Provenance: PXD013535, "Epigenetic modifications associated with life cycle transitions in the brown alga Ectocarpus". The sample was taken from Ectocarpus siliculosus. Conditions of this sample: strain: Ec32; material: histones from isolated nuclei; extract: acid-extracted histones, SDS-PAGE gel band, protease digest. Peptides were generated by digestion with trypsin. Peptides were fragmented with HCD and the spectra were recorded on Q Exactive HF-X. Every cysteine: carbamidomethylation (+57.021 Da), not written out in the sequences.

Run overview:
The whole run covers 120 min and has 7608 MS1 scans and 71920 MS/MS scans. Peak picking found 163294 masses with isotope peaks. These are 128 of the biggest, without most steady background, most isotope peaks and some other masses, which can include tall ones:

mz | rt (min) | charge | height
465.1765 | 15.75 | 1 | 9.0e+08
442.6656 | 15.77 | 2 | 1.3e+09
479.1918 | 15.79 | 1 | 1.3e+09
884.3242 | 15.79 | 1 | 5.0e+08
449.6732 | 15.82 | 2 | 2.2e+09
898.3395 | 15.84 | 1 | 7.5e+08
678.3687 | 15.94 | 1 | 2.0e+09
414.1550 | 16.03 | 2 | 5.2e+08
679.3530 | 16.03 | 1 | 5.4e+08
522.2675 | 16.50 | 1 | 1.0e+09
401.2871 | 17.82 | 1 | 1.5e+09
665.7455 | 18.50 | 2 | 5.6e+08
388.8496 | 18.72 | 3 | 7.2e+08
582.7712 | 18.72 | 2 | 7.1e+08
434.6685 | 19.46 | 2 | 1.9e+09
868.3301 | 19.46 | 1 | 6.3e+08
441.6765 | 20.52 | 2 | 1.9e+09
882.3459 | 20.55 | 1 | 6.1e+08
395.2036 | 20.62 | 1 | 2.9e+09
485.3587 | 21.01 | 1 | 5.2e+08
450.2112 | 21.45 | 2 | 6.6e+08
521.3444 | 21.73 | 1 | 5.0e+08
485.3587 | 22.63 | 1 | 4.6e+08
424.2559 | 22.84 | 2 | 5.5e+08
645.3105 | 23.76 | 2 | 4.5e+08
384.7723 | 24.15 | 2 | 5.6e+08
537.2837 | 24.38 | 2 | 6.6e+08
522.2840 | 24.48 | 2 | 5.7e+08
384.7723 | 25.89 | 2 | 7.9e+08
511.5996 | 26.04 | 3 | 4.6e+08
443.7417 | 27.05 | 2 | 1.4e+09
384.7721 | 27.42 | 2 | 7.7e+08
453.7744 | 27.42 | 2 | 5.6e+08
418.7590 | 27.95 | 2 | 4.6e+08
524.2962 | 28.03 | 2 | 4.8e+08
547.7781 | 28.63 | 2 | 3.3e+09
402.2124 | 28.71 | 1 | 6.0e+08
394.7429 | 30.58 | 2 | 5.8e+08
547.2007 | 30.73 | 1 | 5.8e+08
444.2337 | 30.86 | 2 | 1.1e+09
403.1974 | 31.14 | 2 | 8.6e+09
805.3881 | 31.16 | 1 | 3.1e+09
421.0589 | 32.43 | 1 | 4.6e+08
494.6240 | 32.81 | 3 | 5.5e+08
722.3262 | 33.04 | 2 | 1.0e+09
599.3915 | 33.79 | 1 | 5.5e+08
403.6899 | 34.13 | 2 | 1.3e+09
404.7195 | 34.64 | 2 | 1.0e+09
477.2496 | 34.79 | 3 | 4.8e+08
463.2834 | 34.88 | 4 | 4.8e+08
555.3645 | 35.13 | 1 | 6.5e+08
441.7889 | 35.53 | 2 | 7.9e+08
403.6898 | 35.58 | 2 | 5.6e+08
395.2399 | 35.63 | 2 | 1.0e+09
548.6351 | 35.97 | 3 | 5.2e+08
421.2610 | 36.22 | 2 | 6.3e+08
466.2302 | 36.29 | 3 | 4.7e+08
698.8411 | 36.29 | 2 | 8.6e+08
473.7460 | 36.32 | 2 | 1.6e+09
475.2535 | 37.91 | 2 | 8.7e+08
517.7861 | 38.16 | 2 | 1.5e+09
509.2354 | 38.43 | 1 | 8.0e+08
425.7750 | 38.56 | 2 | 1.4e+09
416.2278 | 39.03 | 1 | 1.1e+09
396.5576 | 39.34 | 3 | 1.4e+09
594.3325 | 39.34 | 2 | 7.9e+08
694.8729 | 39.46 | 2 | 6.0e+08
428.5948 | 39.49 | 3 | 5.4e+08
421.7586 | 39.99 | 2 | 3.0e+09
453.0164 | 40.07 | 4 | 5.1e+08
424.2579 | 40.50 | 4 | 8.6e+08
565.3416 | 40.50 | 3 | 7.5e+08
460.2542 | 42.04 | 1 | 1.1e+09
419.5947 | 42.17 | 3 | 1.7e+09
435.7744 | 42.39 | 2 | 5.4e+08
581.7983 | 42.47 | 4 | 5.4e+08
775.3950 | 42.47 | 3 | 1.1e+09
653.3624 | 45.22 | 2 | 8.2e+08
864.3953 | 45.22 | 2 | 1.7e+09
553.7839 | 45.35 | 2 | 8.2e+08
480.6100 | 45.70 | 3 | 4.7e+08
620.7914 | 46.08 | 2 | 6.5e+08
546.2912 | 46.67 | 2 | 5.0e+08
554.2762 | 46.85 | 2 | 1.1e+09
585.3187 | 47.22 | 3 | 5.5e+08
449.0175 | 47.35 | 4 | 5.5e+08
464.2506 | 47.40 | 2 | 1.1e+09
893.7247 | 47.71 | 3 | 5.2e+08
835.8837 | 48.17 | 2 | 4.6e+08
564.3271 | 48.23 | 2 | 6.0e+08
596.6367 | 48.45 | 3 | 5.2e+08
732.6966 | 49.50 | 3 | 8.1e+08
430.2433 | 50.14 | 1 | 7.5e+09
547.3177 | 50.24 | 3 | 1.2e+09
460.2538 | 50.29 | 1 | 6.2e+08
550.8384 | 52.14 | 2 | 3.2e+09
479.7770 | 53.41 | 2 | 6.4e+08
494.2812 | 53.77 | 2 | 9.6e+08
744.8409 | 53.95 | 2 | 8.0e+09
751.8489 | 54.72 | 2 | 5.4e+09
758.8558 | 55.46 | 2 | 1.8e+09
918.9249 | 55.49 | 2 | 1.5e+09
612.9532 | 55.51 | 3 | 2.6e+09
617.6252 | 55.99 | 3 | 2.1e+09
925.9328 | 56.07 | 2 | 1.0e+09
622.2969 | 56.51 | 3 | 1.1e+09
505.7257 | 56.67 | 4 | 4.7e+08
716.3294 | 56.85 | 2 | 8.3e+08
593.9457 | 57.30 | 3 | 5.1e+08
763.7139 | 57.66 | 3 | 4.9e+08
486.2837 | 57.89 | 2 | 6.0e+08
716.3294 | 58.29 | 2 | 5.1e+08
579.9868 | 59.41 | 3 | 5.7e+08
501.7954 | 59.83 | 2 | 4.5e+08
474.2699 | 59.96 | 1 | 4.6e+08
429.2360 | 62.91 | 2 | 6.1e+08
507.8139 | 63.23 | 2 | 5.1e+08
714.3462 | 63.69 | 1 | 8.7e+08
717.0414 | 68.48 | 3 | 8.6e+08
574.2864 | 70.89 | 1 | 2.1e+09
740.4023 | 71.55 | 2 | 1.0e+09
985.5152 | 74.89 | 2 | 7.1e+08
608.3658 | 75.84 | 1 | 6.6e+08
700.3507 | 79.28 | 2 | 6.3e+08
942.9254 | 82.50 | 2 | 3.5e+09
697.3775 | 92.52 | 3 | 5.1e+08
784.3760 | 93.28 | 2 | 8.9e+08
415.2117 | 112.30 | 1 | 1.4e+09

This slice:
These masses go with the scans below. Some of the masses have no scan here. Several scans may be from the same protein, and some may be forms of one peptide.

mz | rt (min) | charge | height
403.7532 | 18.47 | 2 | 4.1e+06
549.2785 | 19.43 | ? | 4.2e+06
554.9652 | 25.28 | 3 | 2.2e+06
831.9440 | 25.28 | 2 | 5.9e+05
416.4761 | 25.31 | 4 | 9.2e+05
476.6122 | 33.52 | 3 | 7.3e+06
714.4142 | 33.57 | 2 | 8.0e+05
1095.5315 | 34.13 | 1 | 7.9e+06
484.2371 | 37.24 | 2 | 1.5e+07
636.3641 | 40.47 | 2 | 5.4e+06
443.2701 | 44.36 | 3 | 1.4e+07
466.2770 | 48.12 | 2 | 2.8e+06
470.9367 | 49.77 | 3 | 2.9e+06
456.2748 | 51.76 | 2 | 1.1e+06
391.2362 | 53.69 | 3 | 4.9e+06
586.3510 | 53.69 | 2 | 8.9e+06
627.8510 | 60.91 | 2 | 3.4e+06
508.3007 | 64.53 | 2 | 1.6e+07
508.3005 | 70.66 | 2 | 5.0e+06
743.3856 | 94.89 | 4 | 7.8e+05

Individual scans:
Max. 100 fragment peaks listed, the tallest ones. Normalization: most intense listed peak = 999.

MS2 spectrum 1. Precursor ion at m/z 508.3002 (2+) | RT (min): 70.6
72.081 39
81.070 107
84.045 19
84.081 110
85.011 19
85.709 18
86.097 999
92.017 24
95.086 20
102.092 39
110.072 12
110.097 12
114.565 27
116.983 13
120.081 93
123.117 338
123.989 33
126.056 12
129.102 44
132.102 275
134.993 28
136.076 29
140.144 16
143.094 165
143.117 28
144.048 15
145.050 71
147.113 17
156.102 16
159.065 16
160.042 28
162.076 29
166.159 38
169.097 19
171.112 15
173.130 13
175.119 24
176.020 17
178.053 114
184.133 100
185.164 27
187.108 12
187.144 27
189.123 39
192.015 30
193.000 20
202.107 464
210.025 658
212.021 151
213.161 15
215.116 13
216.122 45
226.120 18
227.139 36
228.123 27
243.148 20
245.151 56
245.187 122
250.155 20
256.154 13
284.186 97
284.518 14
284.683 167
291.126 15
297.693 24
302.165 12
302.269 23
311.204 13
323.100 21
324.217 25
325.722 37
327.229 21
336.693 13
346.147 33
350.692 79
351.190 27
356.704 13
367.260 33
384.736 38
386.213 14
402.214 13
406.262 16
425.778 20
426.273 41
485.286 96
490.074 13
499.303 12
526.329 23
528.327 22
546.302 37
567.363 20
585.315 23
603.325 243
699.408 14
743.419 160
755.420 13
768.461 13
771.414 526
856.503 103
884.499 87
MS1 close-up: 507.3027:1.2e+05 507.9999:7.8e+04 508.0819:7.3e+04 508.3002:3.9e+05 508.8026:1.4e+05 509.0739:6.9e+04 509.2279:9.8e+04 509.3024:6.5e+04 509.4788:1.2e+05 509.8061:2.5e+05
Interpretation: RLFEGPALL
Match confidence: 95%
From: Uncharacterized protein (Esi_0000_0368, D8LBC1)
Peak identities: 132.102 y1 +L | 245.187 y2 +L | 546.302 b4 | 603.325 b5 +G | 302.165 b5^2 | 350.692 b6^2 +P | 771.414 b7 +A | 386.213 b7^2 | 884.499 b8 +L | 585.315 b5-H2O | 743.419 a7 | 856.503 a8 | 226.120 int(GPA) | 84.045 immonium E-H2O | 86.097 immonium L/I | 120.081 immonium F

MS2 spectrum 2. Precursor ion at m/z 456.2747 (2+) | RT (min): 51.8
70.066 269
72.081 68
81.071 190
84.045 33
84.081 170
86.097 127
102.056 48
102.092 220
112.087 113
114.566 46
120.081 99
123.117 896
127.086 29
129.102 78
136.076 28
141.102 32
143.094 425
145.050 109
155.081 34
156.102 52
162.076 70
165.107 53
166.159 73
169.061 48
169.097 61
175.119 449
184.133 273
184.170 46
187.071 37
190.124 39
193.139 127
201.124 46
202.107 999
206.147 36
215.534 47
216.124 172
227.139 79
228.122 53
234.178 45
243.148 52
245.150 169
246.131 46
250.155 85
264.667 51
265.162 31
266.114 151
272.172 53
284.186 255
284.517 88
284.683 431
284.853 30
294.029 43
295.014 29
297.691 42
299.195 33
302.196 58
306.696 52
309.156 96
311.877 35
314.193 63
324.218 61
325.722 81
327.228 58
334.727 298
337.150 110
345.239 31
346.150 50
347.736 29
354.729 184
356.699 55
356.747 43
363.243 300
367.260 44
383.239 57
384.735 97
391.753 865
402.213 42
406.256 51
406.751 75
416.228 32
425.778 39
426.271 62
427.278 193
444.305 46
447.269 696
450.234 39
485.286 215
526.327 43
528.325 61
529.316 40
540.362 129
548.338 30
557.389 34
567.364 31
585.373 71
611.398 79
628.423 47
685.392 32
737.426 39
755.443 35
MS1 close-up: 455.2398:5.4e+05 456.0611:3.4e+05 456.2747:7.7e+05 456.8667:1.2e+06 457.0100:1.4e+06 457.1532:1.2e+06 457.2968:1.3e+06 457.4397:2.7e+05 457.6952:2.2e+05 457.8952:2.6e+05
Interpretation: EGPALLRR
Match confidence: 99%
From: Uncharacterized protein (Esi_0000_0368, D8LBC1)
Peak identities: 175.119 y1 +R | 444.305 y3 +LR | 557.389 y4 +L | 628.423 y5 +A | 363.243 y6^2 +P | 391.753 y7^2 +G | 187.071 b2 +EG | 737.426 b7 | 314.193 y2-NH3 | 427.278 y3-NH3 | 540.362 y4-NH3 | 611.398 y5-NH3 | 354.729 y6-NH3^2 | 383.239 y7-NH3^2 | 169.061 b2-H2O | 266.114 b3-H2O | 337.150 b4-H2O | 450.234 b5-H2O | 102.056 a1 | 447.269 p-H2O^2 | 70.066 immonium P | 84.045 immonium E-H2O | 86.097 immonium L/I | 112.087 immonium R-NH3

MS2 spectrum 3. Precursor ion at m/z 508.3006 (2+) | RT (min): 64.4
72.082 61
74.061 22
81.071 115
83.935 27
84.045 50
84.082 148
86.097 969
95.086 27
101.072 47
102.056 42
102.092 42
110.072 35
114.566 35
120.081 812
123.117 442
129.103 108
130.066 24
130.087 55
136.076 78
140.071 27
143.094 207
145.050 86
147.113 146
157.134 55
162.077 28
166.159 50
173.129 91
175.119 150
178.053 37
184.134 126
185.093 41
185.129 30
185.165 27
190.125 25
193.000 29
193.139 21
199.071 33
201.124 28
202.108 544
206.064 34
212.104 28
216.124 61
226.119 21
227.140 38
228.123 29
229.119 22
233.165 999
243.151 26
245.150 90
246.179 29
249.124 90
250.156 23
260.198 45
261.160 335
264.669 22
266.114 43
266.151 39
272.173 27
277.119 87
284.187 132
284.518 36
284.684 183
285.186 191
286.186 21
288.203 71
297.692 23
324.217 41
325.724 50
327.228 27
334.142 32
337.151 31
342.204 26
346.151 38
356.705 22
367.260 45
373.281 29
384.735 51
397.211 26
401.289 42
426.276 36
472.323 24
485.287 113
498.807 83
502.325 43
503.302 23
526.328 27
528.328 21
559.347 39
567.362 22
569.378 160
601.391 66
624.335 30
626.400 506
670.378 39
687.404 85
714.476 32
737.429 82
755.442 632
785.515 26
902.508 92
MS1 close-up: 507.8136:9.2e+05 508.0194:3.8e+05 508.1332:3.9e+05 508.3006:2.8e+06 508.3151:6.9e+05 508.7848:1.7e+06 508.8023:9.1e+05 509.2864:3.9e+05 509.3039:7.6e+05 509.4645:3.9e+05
Interpretation: LFEGPALLR
Match confidence: 99%
From: Uncharacterized protein (Esi_0000_0368, D8LBC1)
Peak identities: 175.119 y1 +R | 288.203 y2 +L | 401.289 y3 +L | 472.323 y4 +A | 569.378 y5 +P | 626.400 y6 +G | 755.442 y7 +E | 902.508 y8 +F | 261.160 b2 +LF | 737.429 y7-H2O | 243.151 b2-H2O | 233.165 a2 | 157.134 int(AL-CO) | 185.129 int(AL) | 226.119 int(GPA) | 249.124 int(FE-CO) | 277.119 int(FE) | 334.142 int(FEG) | 84.045 immonium E-H2O | 86.097 immonium L/I | 102.056 immonium E | 120.081 immonium F
Probable co-eluting peptide: QTALVELLK (2+, m/z 507.81): 147.113 y1 | 260.198 y2 | 373.281 y3 | 502.325 y4 | 601.391 y5 | 714.476 y6 | 785.515 y7

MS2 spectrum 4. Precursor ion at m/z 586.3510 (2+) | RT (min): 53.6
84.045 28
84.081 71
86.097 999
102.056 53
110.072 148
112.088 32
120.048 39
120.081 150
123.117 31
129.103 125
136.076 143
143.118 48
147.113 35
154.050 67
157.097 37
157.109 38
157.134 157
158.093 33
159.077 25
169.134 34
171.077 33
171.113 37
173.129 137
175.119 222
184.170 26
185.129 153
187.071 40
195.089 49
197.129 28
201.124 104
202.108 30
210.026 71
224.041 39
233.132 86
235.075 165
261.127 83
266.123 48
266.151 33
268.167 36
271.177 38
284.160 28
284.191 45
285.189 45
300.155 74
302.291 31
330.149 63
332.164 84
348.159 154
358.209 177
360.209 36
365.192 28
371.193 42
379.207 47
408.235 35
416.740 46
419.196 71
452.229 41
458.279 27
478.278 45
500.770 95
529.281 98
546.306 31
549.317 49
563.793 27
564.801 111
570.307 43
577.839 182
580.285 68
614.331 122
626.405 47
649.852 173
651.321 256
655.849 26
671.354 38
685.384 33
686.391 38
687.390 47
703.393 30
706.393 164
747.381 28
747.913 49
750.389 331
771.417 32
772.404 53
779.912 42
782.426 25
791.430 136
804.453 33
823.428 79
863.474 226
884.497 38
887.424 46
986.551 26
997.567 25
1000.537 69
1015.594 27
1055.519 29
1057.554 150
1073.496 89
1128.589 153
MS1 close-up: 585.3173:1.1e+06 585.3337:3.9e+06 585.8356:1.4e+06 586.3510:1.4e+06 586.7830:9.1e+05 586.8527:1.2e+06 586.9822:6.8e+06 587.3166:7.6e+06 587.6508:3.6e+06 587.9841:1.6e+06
Against scan 1, the neutral mass is about 156.10 Da heavier. Recurring here: that scan's b4, b7 and b8.
Interpretation: RLFEGPALLR
Match confidence: 98%
From: Uncharacterized protein (Esi_0000_0368, D8LBC1)
Peak identities: 175.119 y1 +R | 285.189 y5^2 | 626.405 y6 +G | 1015.594 y9 +LFE | 546.306 b4 | 771.417 b7 +GPA | 884.497 b8 +L | 997.567 b9 +L | 157.109 y1-H2O | 158.093 y1-NH3 | 271.177 y2-NH3 | 529.281 b4-NH3 | 577.839 p-NH3^2 | 84.045 immonium E-H2O | 86.097 immonium L/I | 102.056 immonium E | 112.088 immonium R-NH3 | 120.081 immonium F
Probable co-eluting peptide: LADAIVEVPGGK (2+, m/z 584.83): 147.113 y1 | 185.129 b2 | 300.155 b3 | 358.209 y4 | 371.193 b4 | 685.384 y7

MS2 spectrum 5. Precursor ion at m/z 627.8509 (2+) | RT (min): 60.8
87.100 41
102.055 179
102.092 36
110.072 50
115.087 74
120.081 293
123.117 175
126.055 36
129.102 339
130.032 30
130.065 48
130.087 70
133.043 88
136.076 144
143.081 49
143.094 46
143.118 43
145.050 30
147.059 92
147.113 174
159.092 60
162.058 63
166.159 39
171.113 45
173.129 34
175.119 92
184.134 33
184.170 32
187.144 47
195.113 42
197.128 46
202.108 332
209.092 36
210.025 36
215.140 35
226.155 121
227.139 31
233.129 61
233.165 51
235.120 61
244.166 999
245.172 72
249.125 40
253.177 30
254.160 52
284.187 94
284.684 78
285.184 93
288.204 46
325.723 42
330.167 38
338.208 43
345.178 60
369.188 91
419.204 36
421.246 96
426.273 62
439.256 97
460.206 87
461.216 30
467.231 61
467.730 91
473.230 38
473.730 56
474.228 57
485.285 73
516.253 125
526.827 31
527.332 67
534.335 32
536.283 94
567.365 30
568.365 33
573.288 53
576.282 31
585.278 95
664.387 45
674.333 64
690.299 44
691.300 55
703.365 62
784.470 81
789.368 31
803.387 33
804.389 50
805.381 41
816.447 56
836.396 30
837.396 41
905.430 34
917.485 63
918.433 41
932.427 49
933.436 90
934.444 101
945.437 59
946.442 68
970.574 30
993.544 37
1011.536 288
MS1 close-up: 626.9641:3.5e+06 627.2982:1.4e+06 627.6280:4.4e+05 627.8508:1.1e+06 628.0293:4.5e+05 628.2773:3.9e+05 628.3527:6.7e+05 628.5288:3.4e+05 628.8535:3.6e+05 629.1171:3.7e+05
Interpretation: (-17.03)-QLLTLDTKDPK
Match confidence: 99%
From: Uncharacterized protein (Esi_0000_0368, D8LBC1)
Peak identities: 147.113 y1 +K | 244.166 y2 +P | 703.365 y6 | 816.447 y7 +L | 338.208 b3 +(-17.03)-QLL | 439.256 b4 +T | 1011.536 b9 | 129.102 y1-H2O | 130.087 y1-NH3 | 226.155 y2-H2O | 227.139 y2-NH3 | 421.246 b4-H2O | 534.335 b5-H2O | 197.128 a2 | 330.167 int(TLD) | 345.178 int(DTK) | 460.206 int(DTKD)

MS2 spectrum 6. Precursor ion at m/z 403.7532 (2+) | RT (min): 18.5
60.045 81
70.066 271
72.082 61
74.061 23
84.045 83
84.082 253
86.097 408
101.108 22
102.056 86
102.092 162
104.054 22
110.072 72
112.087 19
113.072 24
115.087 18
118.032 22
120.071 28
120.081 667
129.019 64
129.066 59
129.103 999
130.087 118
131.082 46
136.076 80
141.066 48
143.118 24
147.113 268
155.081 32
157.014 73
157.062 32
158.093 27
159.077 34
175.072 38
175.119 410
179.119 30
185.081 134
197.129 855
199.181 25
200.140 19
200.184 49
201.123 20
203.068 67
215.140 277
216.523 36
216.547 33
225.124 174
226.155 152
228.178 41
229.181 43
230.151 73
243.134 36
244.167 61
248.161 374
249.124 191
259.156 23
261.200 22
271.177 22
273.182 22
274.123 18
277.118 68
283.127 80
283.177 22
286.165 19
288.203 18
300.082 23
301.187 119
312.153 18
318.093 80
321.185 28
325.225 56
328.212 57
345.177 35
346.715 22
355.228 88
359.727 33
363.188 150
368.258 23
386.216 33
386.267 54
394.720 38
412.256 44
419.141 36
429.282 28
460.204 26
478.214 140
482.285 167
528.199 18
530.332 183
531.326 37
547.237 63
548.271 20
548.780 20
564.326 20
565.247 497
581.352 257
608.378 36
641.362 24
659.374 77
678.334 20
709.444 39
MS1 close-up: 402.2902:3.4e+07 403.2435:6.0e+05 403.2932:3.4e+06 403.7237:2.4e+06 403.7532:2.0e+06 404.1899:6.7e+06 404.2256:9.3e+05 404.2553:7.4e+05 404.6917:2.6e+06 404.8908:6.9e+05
Interpretation: PKVGIHR
Match confidence: 30%
Alternatives: anything else (prob. 70%)
From: Uncharacterized protein (Esi_0000_0368, D8LBC1), if the peptide is right
Peak identities: 175.119 y1 +R | 482.285 y4 +GIH | 581.352 y5 +V | 709.444 y6 +K | 355.228 y6^2 | 226.155 b2 +PK | 325.225 b3 +V | 158.093 y1-NH3 | 564.326 y5-NH3 | 346.715 y6-NH3^2 | 70.066 immonium P | 72.082 immonium V | 84.082 immonium K-NH3 | 86.097 immonium L/I | 101.108 immonium K | 110.072 immonium H | 112.087 immonium R-NH3

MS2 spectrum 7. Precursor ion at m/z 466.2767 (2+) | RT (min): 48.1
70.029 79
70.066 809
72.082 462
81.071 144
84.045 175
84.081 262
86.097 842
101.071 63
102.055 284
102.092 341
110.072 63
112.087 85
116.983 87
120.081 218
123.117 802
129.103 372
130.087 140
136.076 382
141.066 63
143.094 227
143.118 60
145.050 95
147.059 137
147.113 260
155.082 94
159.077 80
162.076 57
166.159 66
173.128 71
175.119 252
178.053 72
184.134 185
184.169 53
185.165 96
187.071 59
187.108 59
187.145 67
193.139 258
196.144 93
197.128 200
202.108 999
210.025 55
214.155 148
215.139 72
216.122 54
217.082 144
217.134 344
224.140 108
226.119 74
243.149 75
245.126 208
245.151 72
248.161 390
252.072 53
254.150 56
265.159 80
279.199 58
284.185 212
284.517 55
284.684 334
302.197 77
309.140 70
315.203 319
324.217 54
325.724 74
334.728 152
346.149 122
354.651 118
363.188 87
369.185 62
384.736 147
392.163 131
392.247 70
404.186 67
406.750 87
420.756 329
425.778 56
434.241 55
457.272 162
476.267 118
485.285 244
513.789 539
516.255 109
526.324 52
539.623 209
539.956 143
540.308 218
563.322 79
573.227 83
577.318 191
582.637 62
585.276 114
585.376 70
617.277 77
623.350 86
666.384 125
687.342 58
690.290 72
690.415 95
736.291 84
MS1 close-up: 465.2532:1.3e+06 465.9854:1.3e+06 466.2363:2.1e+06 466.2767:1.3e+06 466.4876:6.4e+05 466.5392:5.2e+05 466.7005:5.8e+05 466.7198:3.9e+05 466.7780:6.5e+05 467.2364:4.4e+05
Interpretation: QLLTLDTK
Match confidence: 99%
From: Uncharacterized protein (Esi_0000_0368, D8LBC1)
Peak identities: 147.113 y1 +K | 248.161 y2 +T | 363.188 y3 +D | 476.267 y4 +L | 577.318 y5 +T | 129.103 y1-H2O | 130.087 y1-NH3 | 224.140 b2-H2O | 666.384 b6-H2O | 101.071 a1 | 214.155 a2 | 457.272 p-H2O^2 | 84.045 immonium Q-NH3 | 84.081 immonium K-NH3 | 86.097 immonium L/I

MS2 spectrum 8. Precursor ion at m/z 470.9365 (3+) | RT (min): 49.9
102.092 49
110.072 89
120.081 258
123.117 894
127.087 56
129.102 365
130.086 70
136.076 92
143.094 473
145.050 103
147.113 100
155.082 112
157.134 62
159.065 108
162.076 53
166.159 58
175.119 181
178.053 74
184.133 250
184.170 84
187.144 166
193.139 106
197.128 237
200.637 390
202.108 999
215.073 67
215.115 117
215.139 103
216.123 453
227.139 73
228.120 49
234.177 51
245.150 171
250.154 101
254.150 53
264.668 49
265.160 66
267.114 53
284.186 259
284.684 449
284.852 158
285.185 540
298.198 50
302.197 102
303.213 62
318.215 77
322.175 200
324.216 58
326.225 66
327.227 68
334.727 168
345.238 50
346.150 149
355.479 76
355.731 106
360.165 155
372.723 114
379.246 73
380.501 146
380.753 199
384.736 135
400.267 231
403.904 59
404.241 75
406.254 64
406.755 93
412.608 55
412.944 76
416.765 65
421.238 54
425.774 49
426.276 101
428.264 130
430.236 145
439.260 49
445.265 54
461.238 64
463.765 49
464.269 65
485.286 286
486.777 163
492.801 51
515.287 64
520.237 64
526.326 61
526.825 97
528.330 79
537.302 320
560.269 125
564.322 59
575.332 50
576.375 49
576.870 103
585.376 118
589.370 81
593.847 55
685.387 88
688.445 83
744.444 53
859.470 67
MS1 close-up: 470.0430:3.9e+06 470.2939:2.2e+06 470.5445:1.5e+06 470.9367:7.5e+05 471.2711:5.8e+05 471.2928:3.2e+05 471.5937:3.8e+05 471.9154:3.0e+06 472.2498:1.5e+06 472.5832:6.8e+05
Compared with scan 5, the neutral mass is about 156.10 Da heavier. Shared peaks include that scan's b4. Shifted by that mass: scan 5's y1 to 303.213 (y2 here), y2 to 400.267 (y3 here), y6 to 859.470 (y7 here).
Interpretation: (-17.03)-QLLTLDTKDPKR
Match confidence: 99%
From: Uncharacterized protein (Esi_0000_0368, D8LBC1)
Peak identities: 175.119 y1 +R | 303.213 y2 +K | 400.267 y3 +P | 200.637 y3^2 | 744.444 y6 +TKD | 372.723 y6^2 | 859.470 y7 +D | 430.236 y7^2 | 486.777 y8^2 +L | 537.302 y9^2 +T | 593.847 y10^2 +L | 439.260 b4 | 197.128 a2

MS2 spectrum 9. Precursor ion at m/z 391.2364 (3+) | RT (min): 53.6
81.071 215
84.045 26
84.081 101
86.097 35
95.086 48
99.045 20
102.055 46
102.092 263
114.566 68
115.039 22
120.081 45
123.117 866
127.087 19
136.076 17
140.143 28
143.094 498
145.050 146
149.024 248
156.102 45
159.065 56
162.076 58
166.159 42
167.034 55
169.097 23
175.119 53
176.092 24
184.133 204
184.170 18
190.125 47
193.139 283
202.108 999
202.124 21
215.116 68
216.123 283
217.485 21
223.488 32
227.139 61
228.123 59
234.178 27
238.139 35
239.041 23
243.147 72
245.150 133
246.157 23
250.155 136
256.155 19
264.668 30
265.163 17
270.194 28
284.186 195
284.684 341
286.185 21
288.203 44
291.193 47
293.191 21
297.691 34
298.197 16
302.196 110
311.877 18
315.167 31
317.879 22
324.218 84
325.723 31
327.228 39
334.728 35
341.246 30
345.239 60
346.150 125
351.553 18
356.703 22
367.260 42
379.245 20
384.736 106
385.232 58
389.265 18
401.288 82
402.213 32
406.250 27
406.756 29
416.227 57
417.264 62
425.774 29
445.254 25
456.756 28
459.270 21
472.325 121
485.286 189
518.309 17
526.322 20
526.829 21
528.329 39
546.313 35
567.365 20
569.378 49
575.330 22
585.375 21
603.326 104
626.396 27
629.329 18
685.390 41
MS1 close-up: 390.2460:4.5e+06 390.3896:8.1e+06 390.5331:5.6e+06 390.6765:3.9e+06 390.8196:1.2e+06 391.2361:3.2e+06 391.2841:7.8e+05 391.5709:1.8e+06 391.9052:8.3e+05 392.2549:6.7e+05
Against scan 3, the neutral mass is about 156.10 Da heavier. The peaks in common include scan 3's y1, y2, y3, y4, y5 and y6. Moved by the same mass: scan 3's b2 to 417.264 (b3 here).
Interpretation: RLFEGPALLR
Match confidence: 90%
From: Uncharacterized protein (Esi_0000_0368, D8LBC1)
Peak identities: 175.119 y1 +R | 288.203 y2 +L | 401.288 y3 +L | 472.325 y4 +A | 569.378 y5 +P | 626.396 y6 +G | 270.194 b2 +RL | 417.264 b3 +F | 603.326 b5 +EG | 127.087 b2-NH3^2 | 389.265 a3 | 575.330 a5 | 385.232 p-H2O^3 | 84.045 immonium E-H2O | 86.097 immonium L/I | 102.055 immonium E | 120.081 immonium F

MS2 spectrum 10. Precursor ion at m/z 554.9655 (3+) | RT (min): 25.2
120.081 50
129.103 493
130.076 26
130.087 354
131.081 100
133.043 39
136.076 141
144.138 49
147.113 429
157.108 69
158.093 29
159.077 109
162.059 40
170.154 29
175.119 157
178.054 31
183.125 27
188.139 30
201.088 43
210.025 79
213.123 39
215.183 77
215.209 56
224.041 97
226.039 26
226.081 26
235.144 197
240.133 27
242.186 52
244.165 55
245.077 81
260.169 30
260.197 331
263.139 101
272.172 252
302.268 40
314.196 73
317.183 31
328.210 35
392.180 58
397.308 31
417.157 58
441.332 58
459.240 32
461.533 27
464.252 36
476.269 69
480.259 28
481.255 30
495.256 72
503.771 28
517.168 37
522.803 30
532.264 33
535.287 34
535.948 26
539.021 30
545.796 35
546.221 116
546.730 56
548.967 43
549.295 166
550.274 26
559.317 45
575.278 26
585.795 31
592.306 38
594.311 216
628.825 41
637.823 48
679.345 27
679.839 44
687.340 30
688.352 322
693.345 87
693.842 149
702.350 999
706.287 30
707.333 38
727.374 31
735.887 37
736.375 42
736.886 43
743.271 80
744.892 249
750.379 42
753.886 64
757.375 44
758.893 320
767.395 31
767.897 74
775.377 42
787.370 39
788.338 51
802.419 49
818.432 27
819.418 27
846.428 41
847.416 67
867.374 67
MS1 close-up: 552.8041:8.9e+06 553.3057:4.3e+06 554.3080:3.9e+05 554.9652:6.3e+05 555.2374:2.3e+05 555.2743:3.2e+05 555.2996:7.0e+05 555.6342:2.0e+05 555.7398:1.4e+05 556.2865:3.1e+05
Interpretation: RPYEKERLDSELK
Match confidence: 99%
From: Uncharacterized protein (Esi_0000_0368, D8LBC1)
Peak identities: 147.113 y1 +K | 260.197 y2 +L | 476.269 y4 +SE | 559.317 y9^2 | 753.886 y12^2 +PYE | 480.259 b7^2 | 594.311 b9^2 +LD | 637.823 b10^2 +S | 702.350 b11^2 +E | 758.893 b12^2 +L | 129.103 y1-H2O | 130.087 y1-NH3 | 242.186 y2-H2O | 459.240 y4-NH3 | 744.892 y12-H2O^2 | 585.795 b9-NH3^2 | 628.825 b10-H2O^2 | 693.345 b11-H2O^2 | 693.842 b11-NH3^2 | 750.379 b12-NH3^2 | 548.967 p-H2O^3 | 549.295 p-NH3^3 | 136.076 immonium Y

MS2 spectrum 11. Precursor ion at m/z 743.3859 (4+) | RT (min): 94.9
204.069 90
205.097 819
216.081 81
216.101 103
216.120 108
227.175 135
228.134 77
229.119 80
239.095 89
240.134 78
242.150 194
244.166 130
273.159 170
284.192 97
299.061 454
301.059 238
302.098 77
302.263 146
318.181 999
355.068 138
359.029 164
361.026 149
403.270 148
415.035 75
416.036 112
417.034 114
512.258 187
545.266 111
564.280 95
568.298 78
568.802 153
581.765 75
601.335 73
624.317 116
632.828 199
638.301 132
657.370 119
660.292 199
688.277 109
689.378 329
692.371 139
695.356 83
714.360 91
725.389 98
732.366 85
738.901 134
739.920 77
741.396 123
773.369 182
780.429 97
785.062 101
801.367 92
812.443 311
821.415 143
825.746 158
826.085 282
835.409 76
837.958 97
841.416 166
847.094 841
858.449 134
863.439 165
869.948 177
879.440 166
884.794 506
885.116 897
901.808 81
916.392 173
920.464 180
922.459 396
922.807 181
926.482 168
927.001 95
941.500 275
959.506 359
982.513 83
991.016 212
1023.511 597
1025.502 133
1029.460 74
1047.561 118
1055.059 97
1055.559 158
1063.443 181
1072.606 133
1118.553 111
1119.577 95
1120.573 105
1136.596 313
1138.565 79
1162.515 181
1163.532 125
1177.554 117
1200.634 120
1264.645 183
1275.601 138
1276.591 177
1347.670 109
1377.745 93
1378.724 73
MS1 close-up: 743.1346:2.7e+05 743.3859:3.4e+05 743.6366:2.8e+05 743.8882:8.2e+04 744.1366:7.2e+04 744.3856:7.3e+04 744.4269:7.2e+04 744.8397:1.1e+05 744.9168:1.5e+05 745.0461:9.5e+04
Interpretation: FGLLGEDEKELDFVLQLTTEKM(+15.99)LER with an M+1 precursor
Match confidence: 99%
From: Uncharacterized protein (Esi_0000_0368, D8LBC1)
Peak identities: 564.280 y4 | 692.371 y5 +K | 821.415 y6 +E | 922.459 y7 +T | 1023.511 y8 +T | 512.258 y8^2 | 1136.596 y9 +L | 568.802 y9^2 | 1264.645 y10 +Q | 632.828 y10^2 | 1377.745 y11 +L | 689.378 y11^2 | 738.901 y12^2 +V | 812.443 y13^2 +F | 869.948 y14^2 +D | 926.482 y15^2 +L | 991.016 y16^2 +E | 1055.059 y17^2 +K | 1119.577 y18^2 +E | 785.062 y19^3 +D | 847.094 y21^3 +GE | 884.794 y22^3 +L | 941.500 y24^3 +GL | 205.097 b2 +FG | 318.181 b3 +L | 732.366 b7 | 1118.553 b10 +EKE | 624.317 y10-NH3^2 | 657.370 y11-CH4SO^2 | 837.958 y14-CH4SO^2 | 982.513 y16-NH3^2 | 714.360 b7-H2O | 227.175 int(LL) | 229.119 int(LD) | 242.150 int(LQ) | 302.098 int(GED) | 1055.559 y17^2 M+1

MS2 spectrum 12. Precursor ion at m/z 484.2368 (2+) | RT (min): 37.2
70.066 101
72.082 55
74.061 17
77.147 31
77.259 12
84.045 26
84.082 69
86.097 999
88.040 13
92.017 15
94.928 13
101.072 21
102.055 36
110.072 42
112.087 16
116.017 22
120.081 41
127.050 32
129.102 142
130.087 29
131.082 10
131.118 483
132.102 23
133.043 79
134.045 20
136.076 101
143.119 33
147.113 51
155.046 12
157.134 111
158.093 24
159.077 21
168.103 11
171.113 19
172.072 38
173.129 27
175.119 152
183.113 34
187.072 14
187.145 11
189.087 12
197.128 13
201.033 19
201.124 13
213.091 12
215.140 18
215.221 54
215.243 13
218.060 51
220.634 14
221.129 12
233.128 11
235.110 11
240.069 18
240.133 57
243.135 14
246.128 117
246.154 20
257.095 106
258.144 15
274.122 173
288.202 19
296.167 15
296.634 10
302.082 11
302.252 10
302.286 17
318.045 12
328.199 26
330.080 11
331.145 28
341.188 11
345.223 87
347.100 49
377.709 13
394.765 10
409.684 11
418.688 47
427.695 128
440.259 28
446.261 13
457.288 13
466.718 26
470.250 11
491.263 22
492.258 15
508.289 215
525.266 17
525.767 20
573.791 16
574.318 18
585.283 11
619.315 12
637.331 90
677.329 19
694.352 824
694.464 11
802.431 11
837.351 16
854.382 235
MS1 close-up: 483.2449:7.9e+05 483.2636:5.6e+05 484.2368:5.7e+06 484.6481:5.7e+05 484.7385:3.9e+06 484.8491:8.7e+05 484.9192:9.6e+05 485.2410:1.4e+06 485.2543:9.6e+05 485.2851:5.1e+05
Interpretation: LCGEYGLR
Match confidence: 99%
From: Uncharacterized protein (Esi_0000_0368, D8LBC1)
Peak identities: 175.119 y1 +R | 288.202 y2 +L | 345.223 y3 +G | 508.289 y4 +Y | 637.331 y5 +E | 694.352 y6 +G | 854.382 y7 +C | 427.695 y7^2 | 274.122 b2 +LC | 331.145 b3 +G | 158.093 y1-NH3 | 328.199 y3-NH3 | 491.263 y4-NH3 | 619.315 y5-H2O | 677.329 y6-NH3 | 837.351 y7-NH3 | 418.688 y7-H2O^2 | 246.128 a2 | 143.119 int(GL-CO) | 159.077 int(GE-CO) | 171.113 int(GL) | 187.072 int(GE) | 218.060 int(CG) | 347.100 int(CGE) | 84.045 immonium E-H2O | 86.097 immonium L/I | 102.055 immonium E | 112.087 immonium R-NH3 | 133.043 immonium C(cam) | 136.076 immonium Y | 134.045 immonium C(cam) M+1

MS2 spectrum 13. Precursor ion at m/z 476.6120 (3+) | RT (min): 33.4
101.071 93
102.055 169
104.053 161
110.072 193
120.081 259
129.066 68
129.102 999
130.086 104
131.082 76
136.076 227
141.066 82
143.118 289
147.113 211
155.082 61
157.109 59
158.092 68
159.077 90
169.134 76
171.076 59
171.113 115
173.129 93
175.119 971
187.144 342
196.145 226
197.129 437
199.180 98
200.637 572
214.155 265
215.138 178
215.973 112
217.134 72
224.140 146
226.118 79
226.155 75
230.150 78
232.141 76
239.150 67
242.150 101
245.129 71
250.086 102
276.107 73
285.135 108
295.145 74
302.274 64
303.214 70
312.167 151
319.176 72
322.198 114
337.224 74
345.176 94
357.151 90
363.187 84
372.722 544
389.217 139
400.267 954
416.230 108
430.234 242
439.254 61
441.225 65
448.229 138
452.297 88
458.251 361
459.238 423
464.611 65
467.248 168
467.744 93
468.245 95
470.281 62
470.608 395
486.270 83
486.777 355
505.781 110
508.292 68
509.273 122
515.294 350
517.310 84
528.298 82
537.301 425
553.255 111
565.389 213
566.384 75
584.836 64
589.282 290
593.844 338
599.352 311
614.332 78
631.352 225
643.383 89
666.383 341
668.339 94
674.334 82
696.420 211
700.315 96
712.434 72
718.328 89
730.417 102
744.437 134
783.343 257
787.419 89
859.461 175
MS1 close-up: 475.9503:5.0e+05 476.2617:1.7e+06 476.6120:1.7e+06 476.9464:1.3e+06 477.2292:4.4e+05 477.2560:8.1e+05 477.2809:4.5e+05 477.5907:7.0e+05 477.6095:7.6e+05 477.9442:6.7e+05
Relative to scan 8, this peptide measures about 17.03 Da heavier. Shared peaks include scan 8's y3^2, y6, y6^2, y7, y7^2, y8^2, y9^2 and y10^2.
Interpretation: QLLTLDTKDPKR
Match confidence: 99%
From: Uncharacterized protein (Esi_0000_0368, D8LBC1)
Peak identities: 175.119 y1 +R | 303.214 y2 +K | 400.267 y3 +P | 200.637 y3^2 | 515.294 y4 +D | 643.383 y5 +K | 322.198 y5^2 | 744.437 y6 +T | 372.722 y6^2 | 859.461 y7 +D | 430.234 y7^2 | 486.777 y8^2 +L | 537.301 y9^2 +T | 593.844 y10^2 +L | 242.150 b2 +QL | 157.109 y1-H2O | 158.092 y1-NH3 | 528.298 y9-H2O^2 | 584.836 y10-H2O^2 | 224.140 b2-H2O | 337.224 b3-H2O | 439.254 b4-NH3 | 666.383 b6-H2O | 505.781 b9-H2O^2 | 101.071 a1 | 214.155 a2 | 470.608 p-H2O^3 | 345.176 int(DTK)

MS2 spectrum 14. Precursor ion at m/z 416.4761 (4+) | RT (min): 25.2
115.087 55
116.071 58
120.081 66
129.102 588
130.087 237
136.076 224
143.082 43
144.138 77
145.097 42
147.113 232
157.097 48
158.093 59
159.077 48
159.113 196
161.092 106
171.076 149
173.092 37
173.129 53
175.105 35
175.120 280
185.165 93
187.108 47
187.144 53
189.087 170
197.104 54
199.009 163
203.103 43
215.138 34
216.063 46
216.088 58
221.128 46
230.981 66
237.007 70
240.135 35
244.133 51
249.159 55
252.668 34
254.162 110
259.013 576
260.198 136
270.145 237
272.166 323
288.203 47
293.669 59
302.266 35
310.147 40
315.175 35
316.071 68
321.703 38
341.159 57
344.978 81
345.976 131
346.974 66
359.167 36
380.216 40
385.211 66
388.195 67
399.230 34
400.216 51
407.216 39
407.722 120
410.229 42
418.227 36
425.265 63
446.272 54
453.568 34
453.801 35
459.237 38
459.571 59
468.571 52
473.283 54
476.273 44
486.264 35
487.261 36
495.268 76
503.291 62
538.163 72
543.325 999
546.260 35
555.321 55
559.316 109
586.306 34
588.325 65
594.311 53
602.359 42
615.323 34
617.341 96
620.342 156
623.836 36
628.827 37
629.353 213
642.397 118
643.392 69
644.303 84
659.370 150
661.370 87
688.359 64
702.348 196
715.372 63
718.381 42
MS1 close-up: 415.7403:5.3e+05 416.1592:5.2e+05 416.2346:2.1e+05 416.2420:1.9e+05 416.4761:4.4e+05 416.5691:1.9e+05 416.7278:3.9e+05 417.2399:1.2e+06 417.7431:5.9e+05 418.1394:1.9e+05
Same neutral mass as scan 10, in a different charge state and at about the same time. The peaks in common include that scan's b9^2, b11^2, y1, y2, y4 and y9^2.
Interpretation: RPYEKERLDSELK
Match confidence: 99%
From: Uncharacterized protein (Esi_0000_0368, D8LBC1)
Peak identities: 147.113 y1 +K | 260.198 y2 +L | 476.273 y4 +SE | 495.268 y8^2 | 559.316 y9^2 +K | 623.836 y10^2 +E | 254.162 b2 +RP | 594.311 b9^2 | 702.348 b11^2 +SE | 468.571 b11^3 | 129.102 y1-H2O | 130.087 y1-NH3 | 486.264 y8-H2O^2 | 615.323 y10-NH3^2 | 628.827 b10-H2O^2 | 136.076 immonium Y

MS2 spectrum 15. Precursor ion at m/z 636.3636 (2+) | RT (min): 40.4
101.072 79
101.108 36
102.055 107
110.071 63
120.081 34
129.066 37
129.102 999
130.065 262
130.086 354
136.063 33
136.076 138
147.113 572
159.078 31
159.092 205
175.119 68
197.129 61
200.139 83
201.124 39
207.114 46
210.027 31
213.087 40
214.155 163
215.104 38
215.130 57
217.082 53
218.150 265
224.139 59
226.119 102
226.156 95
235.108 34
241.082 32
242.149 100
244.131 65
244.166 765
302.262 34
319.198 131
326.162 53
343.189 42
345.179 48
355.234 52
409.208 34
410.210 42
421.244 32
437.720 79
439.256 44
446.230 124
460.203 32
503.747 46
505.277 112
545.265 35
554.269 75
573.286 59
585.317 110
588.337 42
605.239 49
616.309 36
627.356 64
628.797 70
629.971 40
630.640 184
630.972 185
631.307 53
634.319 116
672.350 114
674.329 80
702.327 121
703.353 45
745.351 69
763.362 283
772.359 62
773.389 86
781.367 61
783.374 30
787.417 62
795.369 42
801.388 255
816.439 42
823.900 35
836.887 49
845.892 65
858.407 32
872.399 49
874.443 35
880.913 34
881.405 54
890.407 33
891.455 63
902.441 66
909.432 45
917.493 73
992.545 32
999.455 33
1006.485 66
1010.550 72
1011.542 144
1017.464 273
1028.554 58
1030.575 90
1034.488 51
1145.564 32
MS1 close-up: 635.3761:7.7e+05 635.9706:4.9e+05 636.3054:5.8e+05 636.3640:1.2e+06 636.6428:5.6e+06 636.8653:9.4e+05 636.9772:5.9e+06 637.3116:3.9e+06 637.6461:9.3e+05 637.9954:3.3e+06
Compared with scan 5, the neutral mass is about 17.03 Da heavier. The peaks in common include that scan's y1, y2, y6 and y7. Moved by the same mass: scan 5's b3 to 355.234, b9 to 1028.554.
Interpretation: QLLTLDTKDPK
Match confidence: 99%
From: Uncharacterized protein (Esi_0000_0368, D8LBC1)
Peak identities: 147.113 y1 +K | 244.166 y2 +P | 588.337 y5 +TKD | 703.353 y6 +D | 816.439 y7 +L | 917.493 y8 +T | 1030.575 y9 +L | 242.149 b2 +QL | 355.234 b3 +L | 1028.554 b9 | 129.102 y1-H2O | 130.086 y1-NH3 | 226.156 y2-H2O | 224.139 b2-H2O | 439.256 b4-NH3 | 1010.550 b9-H2O | 1011.542 b9-NH3 | 101.072 a1 | 214.155 a2 | 627.356 p-H2O^2 | 345.179 int(DTK) | 460.203 int(DTKD) | 101.108 immonium K
Probable co-eluting peptide: WRELSETDKEEWTAK (3+, m/z 636.64): 218.150 y2 | 319.198 y3 | 343.189 b2 | 505.277 y4 | 585.317 b4 | 634.319 y5 | 672.350 b5 | 763.362 y6 | 801.388 b6 | 891.455 y7 | 902.441 b7 | 1006.485 y8 | 1017.464 b8 | 1145.564 b9

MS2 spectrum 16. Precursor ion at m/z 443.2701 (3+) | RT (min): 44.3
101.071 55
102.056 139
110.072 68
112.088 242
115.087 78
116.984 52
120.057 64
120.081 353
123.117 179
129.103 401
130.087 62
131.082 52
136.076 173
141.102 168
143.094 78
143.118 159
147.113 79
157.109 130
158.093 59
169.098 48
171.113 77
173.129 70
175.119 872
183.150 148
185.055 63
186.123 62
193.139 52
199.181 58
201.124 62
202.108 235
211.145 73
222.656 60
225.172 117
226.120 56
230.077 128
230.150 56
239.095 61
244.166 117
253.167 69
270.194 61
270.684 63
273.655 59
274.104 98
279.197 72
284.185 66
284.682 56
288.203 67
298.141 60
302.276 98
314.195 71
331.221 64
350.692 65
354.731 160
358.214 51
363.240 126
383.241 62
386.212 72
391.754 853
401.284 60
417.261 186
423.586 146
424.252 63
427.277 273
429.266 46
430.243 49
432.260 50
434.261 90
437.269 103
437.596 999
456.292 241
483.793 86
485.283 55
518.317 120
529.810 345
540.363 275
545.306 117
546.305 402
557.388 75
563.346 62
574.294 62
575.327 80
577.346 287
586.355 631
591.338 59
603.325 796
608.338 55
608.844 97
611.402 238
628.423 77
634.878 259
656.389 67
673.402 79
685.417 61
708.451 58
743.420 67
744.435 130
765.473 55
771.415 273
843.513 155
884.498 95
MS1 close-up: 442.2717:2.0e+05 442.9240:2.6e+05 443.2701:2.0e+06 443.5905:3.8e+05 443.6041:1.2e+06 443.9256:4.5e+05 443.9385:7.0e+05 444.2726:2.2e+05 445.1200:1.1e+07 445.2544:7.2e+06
Relative to scan 4, this peptide measures about 156.10 Da heavier. The peaks in common include scan 4's b4, b7, b8 and y1. Moved by the same mass, divided by the ion's charge: that scan's y5^2 to 363.240 (y6^2 here).
Interpretation: RLFEGPALLRR
Match confidence: 99%
From: Uncharacterized protein (Esi_0000_0368, D8LBC1)
Peak identities: 175.119 y1 +R | 331.221 y2 +R | 222.656 y3^2 +L | 557.388 y4 +L | 279.197 y4^2 | 628.423 y5 +A | 363.240 y6^2 +P | 391.754 y7^2 +G | 529.810 y9^2 +FE | 586.355 y10^2 +L | 270.194 b2 +RL | 417.261 b3 +F | 546.305 b4 +E | 273.655 b4^2 | 603.325 b5 +G | 350.692 b6^2 +P | 771.415 b7 +A | 386.212 b7^2 | 884.498 b8 +L | 577.346 b10^2 +LR | 157.109 y1-H2O | 158.093 y1-NH3 | 314.195 y2-NH3 | 427.277 y3-NH3 | 540.363 y4-NH3 | 270.684 y4-NH3^2 | 611.402 y5-NH3 | 708.451 y6-NH3 | 354.731 y6-NH3^2 | 765.473 y7-NH3 | 383.241 y7-NH3^2 | 253.167 b2-NH3 | 575.327 a5 | 743.420 a7 | 437.269 p-H2O^3 | 437.596 p-NH3^3 | 141.102 int(PA-CO) | 169.098 int(PA) | 226.120 int(GPA) | 102.056 immonium E | 112.088 immonium R-NH3 | 120.081 immonium F

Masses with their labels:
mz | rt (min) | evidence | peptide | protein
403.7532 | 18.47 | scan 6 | PKVGIHR (only a guess) | Uncharacterized protein (D8LBC1), if the peptide is right
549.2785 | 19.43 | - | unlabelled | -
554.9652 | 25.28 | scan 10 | RPYEKERLDSELK | Uncharacterized protein (D8LBC1)
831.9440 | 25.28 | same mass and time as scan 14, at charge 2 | RPYEKERLDSELK | Uncharacterized protein (D8LBC1)
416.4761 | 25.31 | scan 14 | RPYEKERLDSELK | Uncharacterized protein (D8LBC1)
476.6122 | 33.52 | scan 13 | QLLTLDTKDPKR | Uncharacterized protein (D8LBC1)
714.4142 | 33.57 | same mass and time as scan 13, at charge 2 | QLLTLDTKDPKR | Uncharacterized protein (D8LBC1)
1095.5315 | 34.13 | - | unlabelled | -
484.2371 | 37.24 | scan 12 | LCGEYGLR | Uncharacterized protein (D8LBC1)
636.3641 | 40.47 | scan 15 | QLLTLDTKDPK | Uncharacterized protein (D8LBC1)
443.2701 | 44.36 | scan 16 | RLFEGPALLRR | Uncharacterized protein (D8LBC1)
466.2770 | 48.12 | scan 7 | QLLTLDTK | Uncharacterized protein (D8LBC1)
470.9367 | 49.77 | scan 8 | (-17.03)-QLLTLDTKDPKR | Uncharacterized protein (D8LBC1)
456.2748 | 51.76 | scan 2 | EGPALLRR | Uncharacterized protein (D8LBC1)
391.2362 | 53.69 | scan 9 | RLFEGPALLR | Uncharacterized protein (D8LBC1)
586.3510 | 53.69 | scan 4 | RLFEGPALLR | Uncharacterized protein (D8LBC1)
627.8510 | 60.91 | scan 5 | (-17.03)-QLLTLDTKDPK | Uncharacterized protein (D8LBC1)
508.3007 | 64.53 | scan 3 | LFEGPALLR | Uncharacterized protein (D8LBC1)
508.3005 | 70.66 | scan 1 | RLFEGPALL | Uncharacterized protein (D8LBC1)
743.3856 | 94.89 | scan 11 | FGLLGEDEKELDFVLQLTTEKM(+15.99)LER with an M+1 precursor | Uncharacterized protein (D8LBC1)

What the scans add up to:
- Scans 1, 2, 3, 4, 5, 7, 8, 9, 10, 11, 12, 13, 14, 15 and 16: 11 peptides of Uncharacterized protein (Esi_0000_0368, D8LBC1). These scans cover residues 19-39, 60-81 and 85-109 of its 194 residues. Scan 6 may belong here too.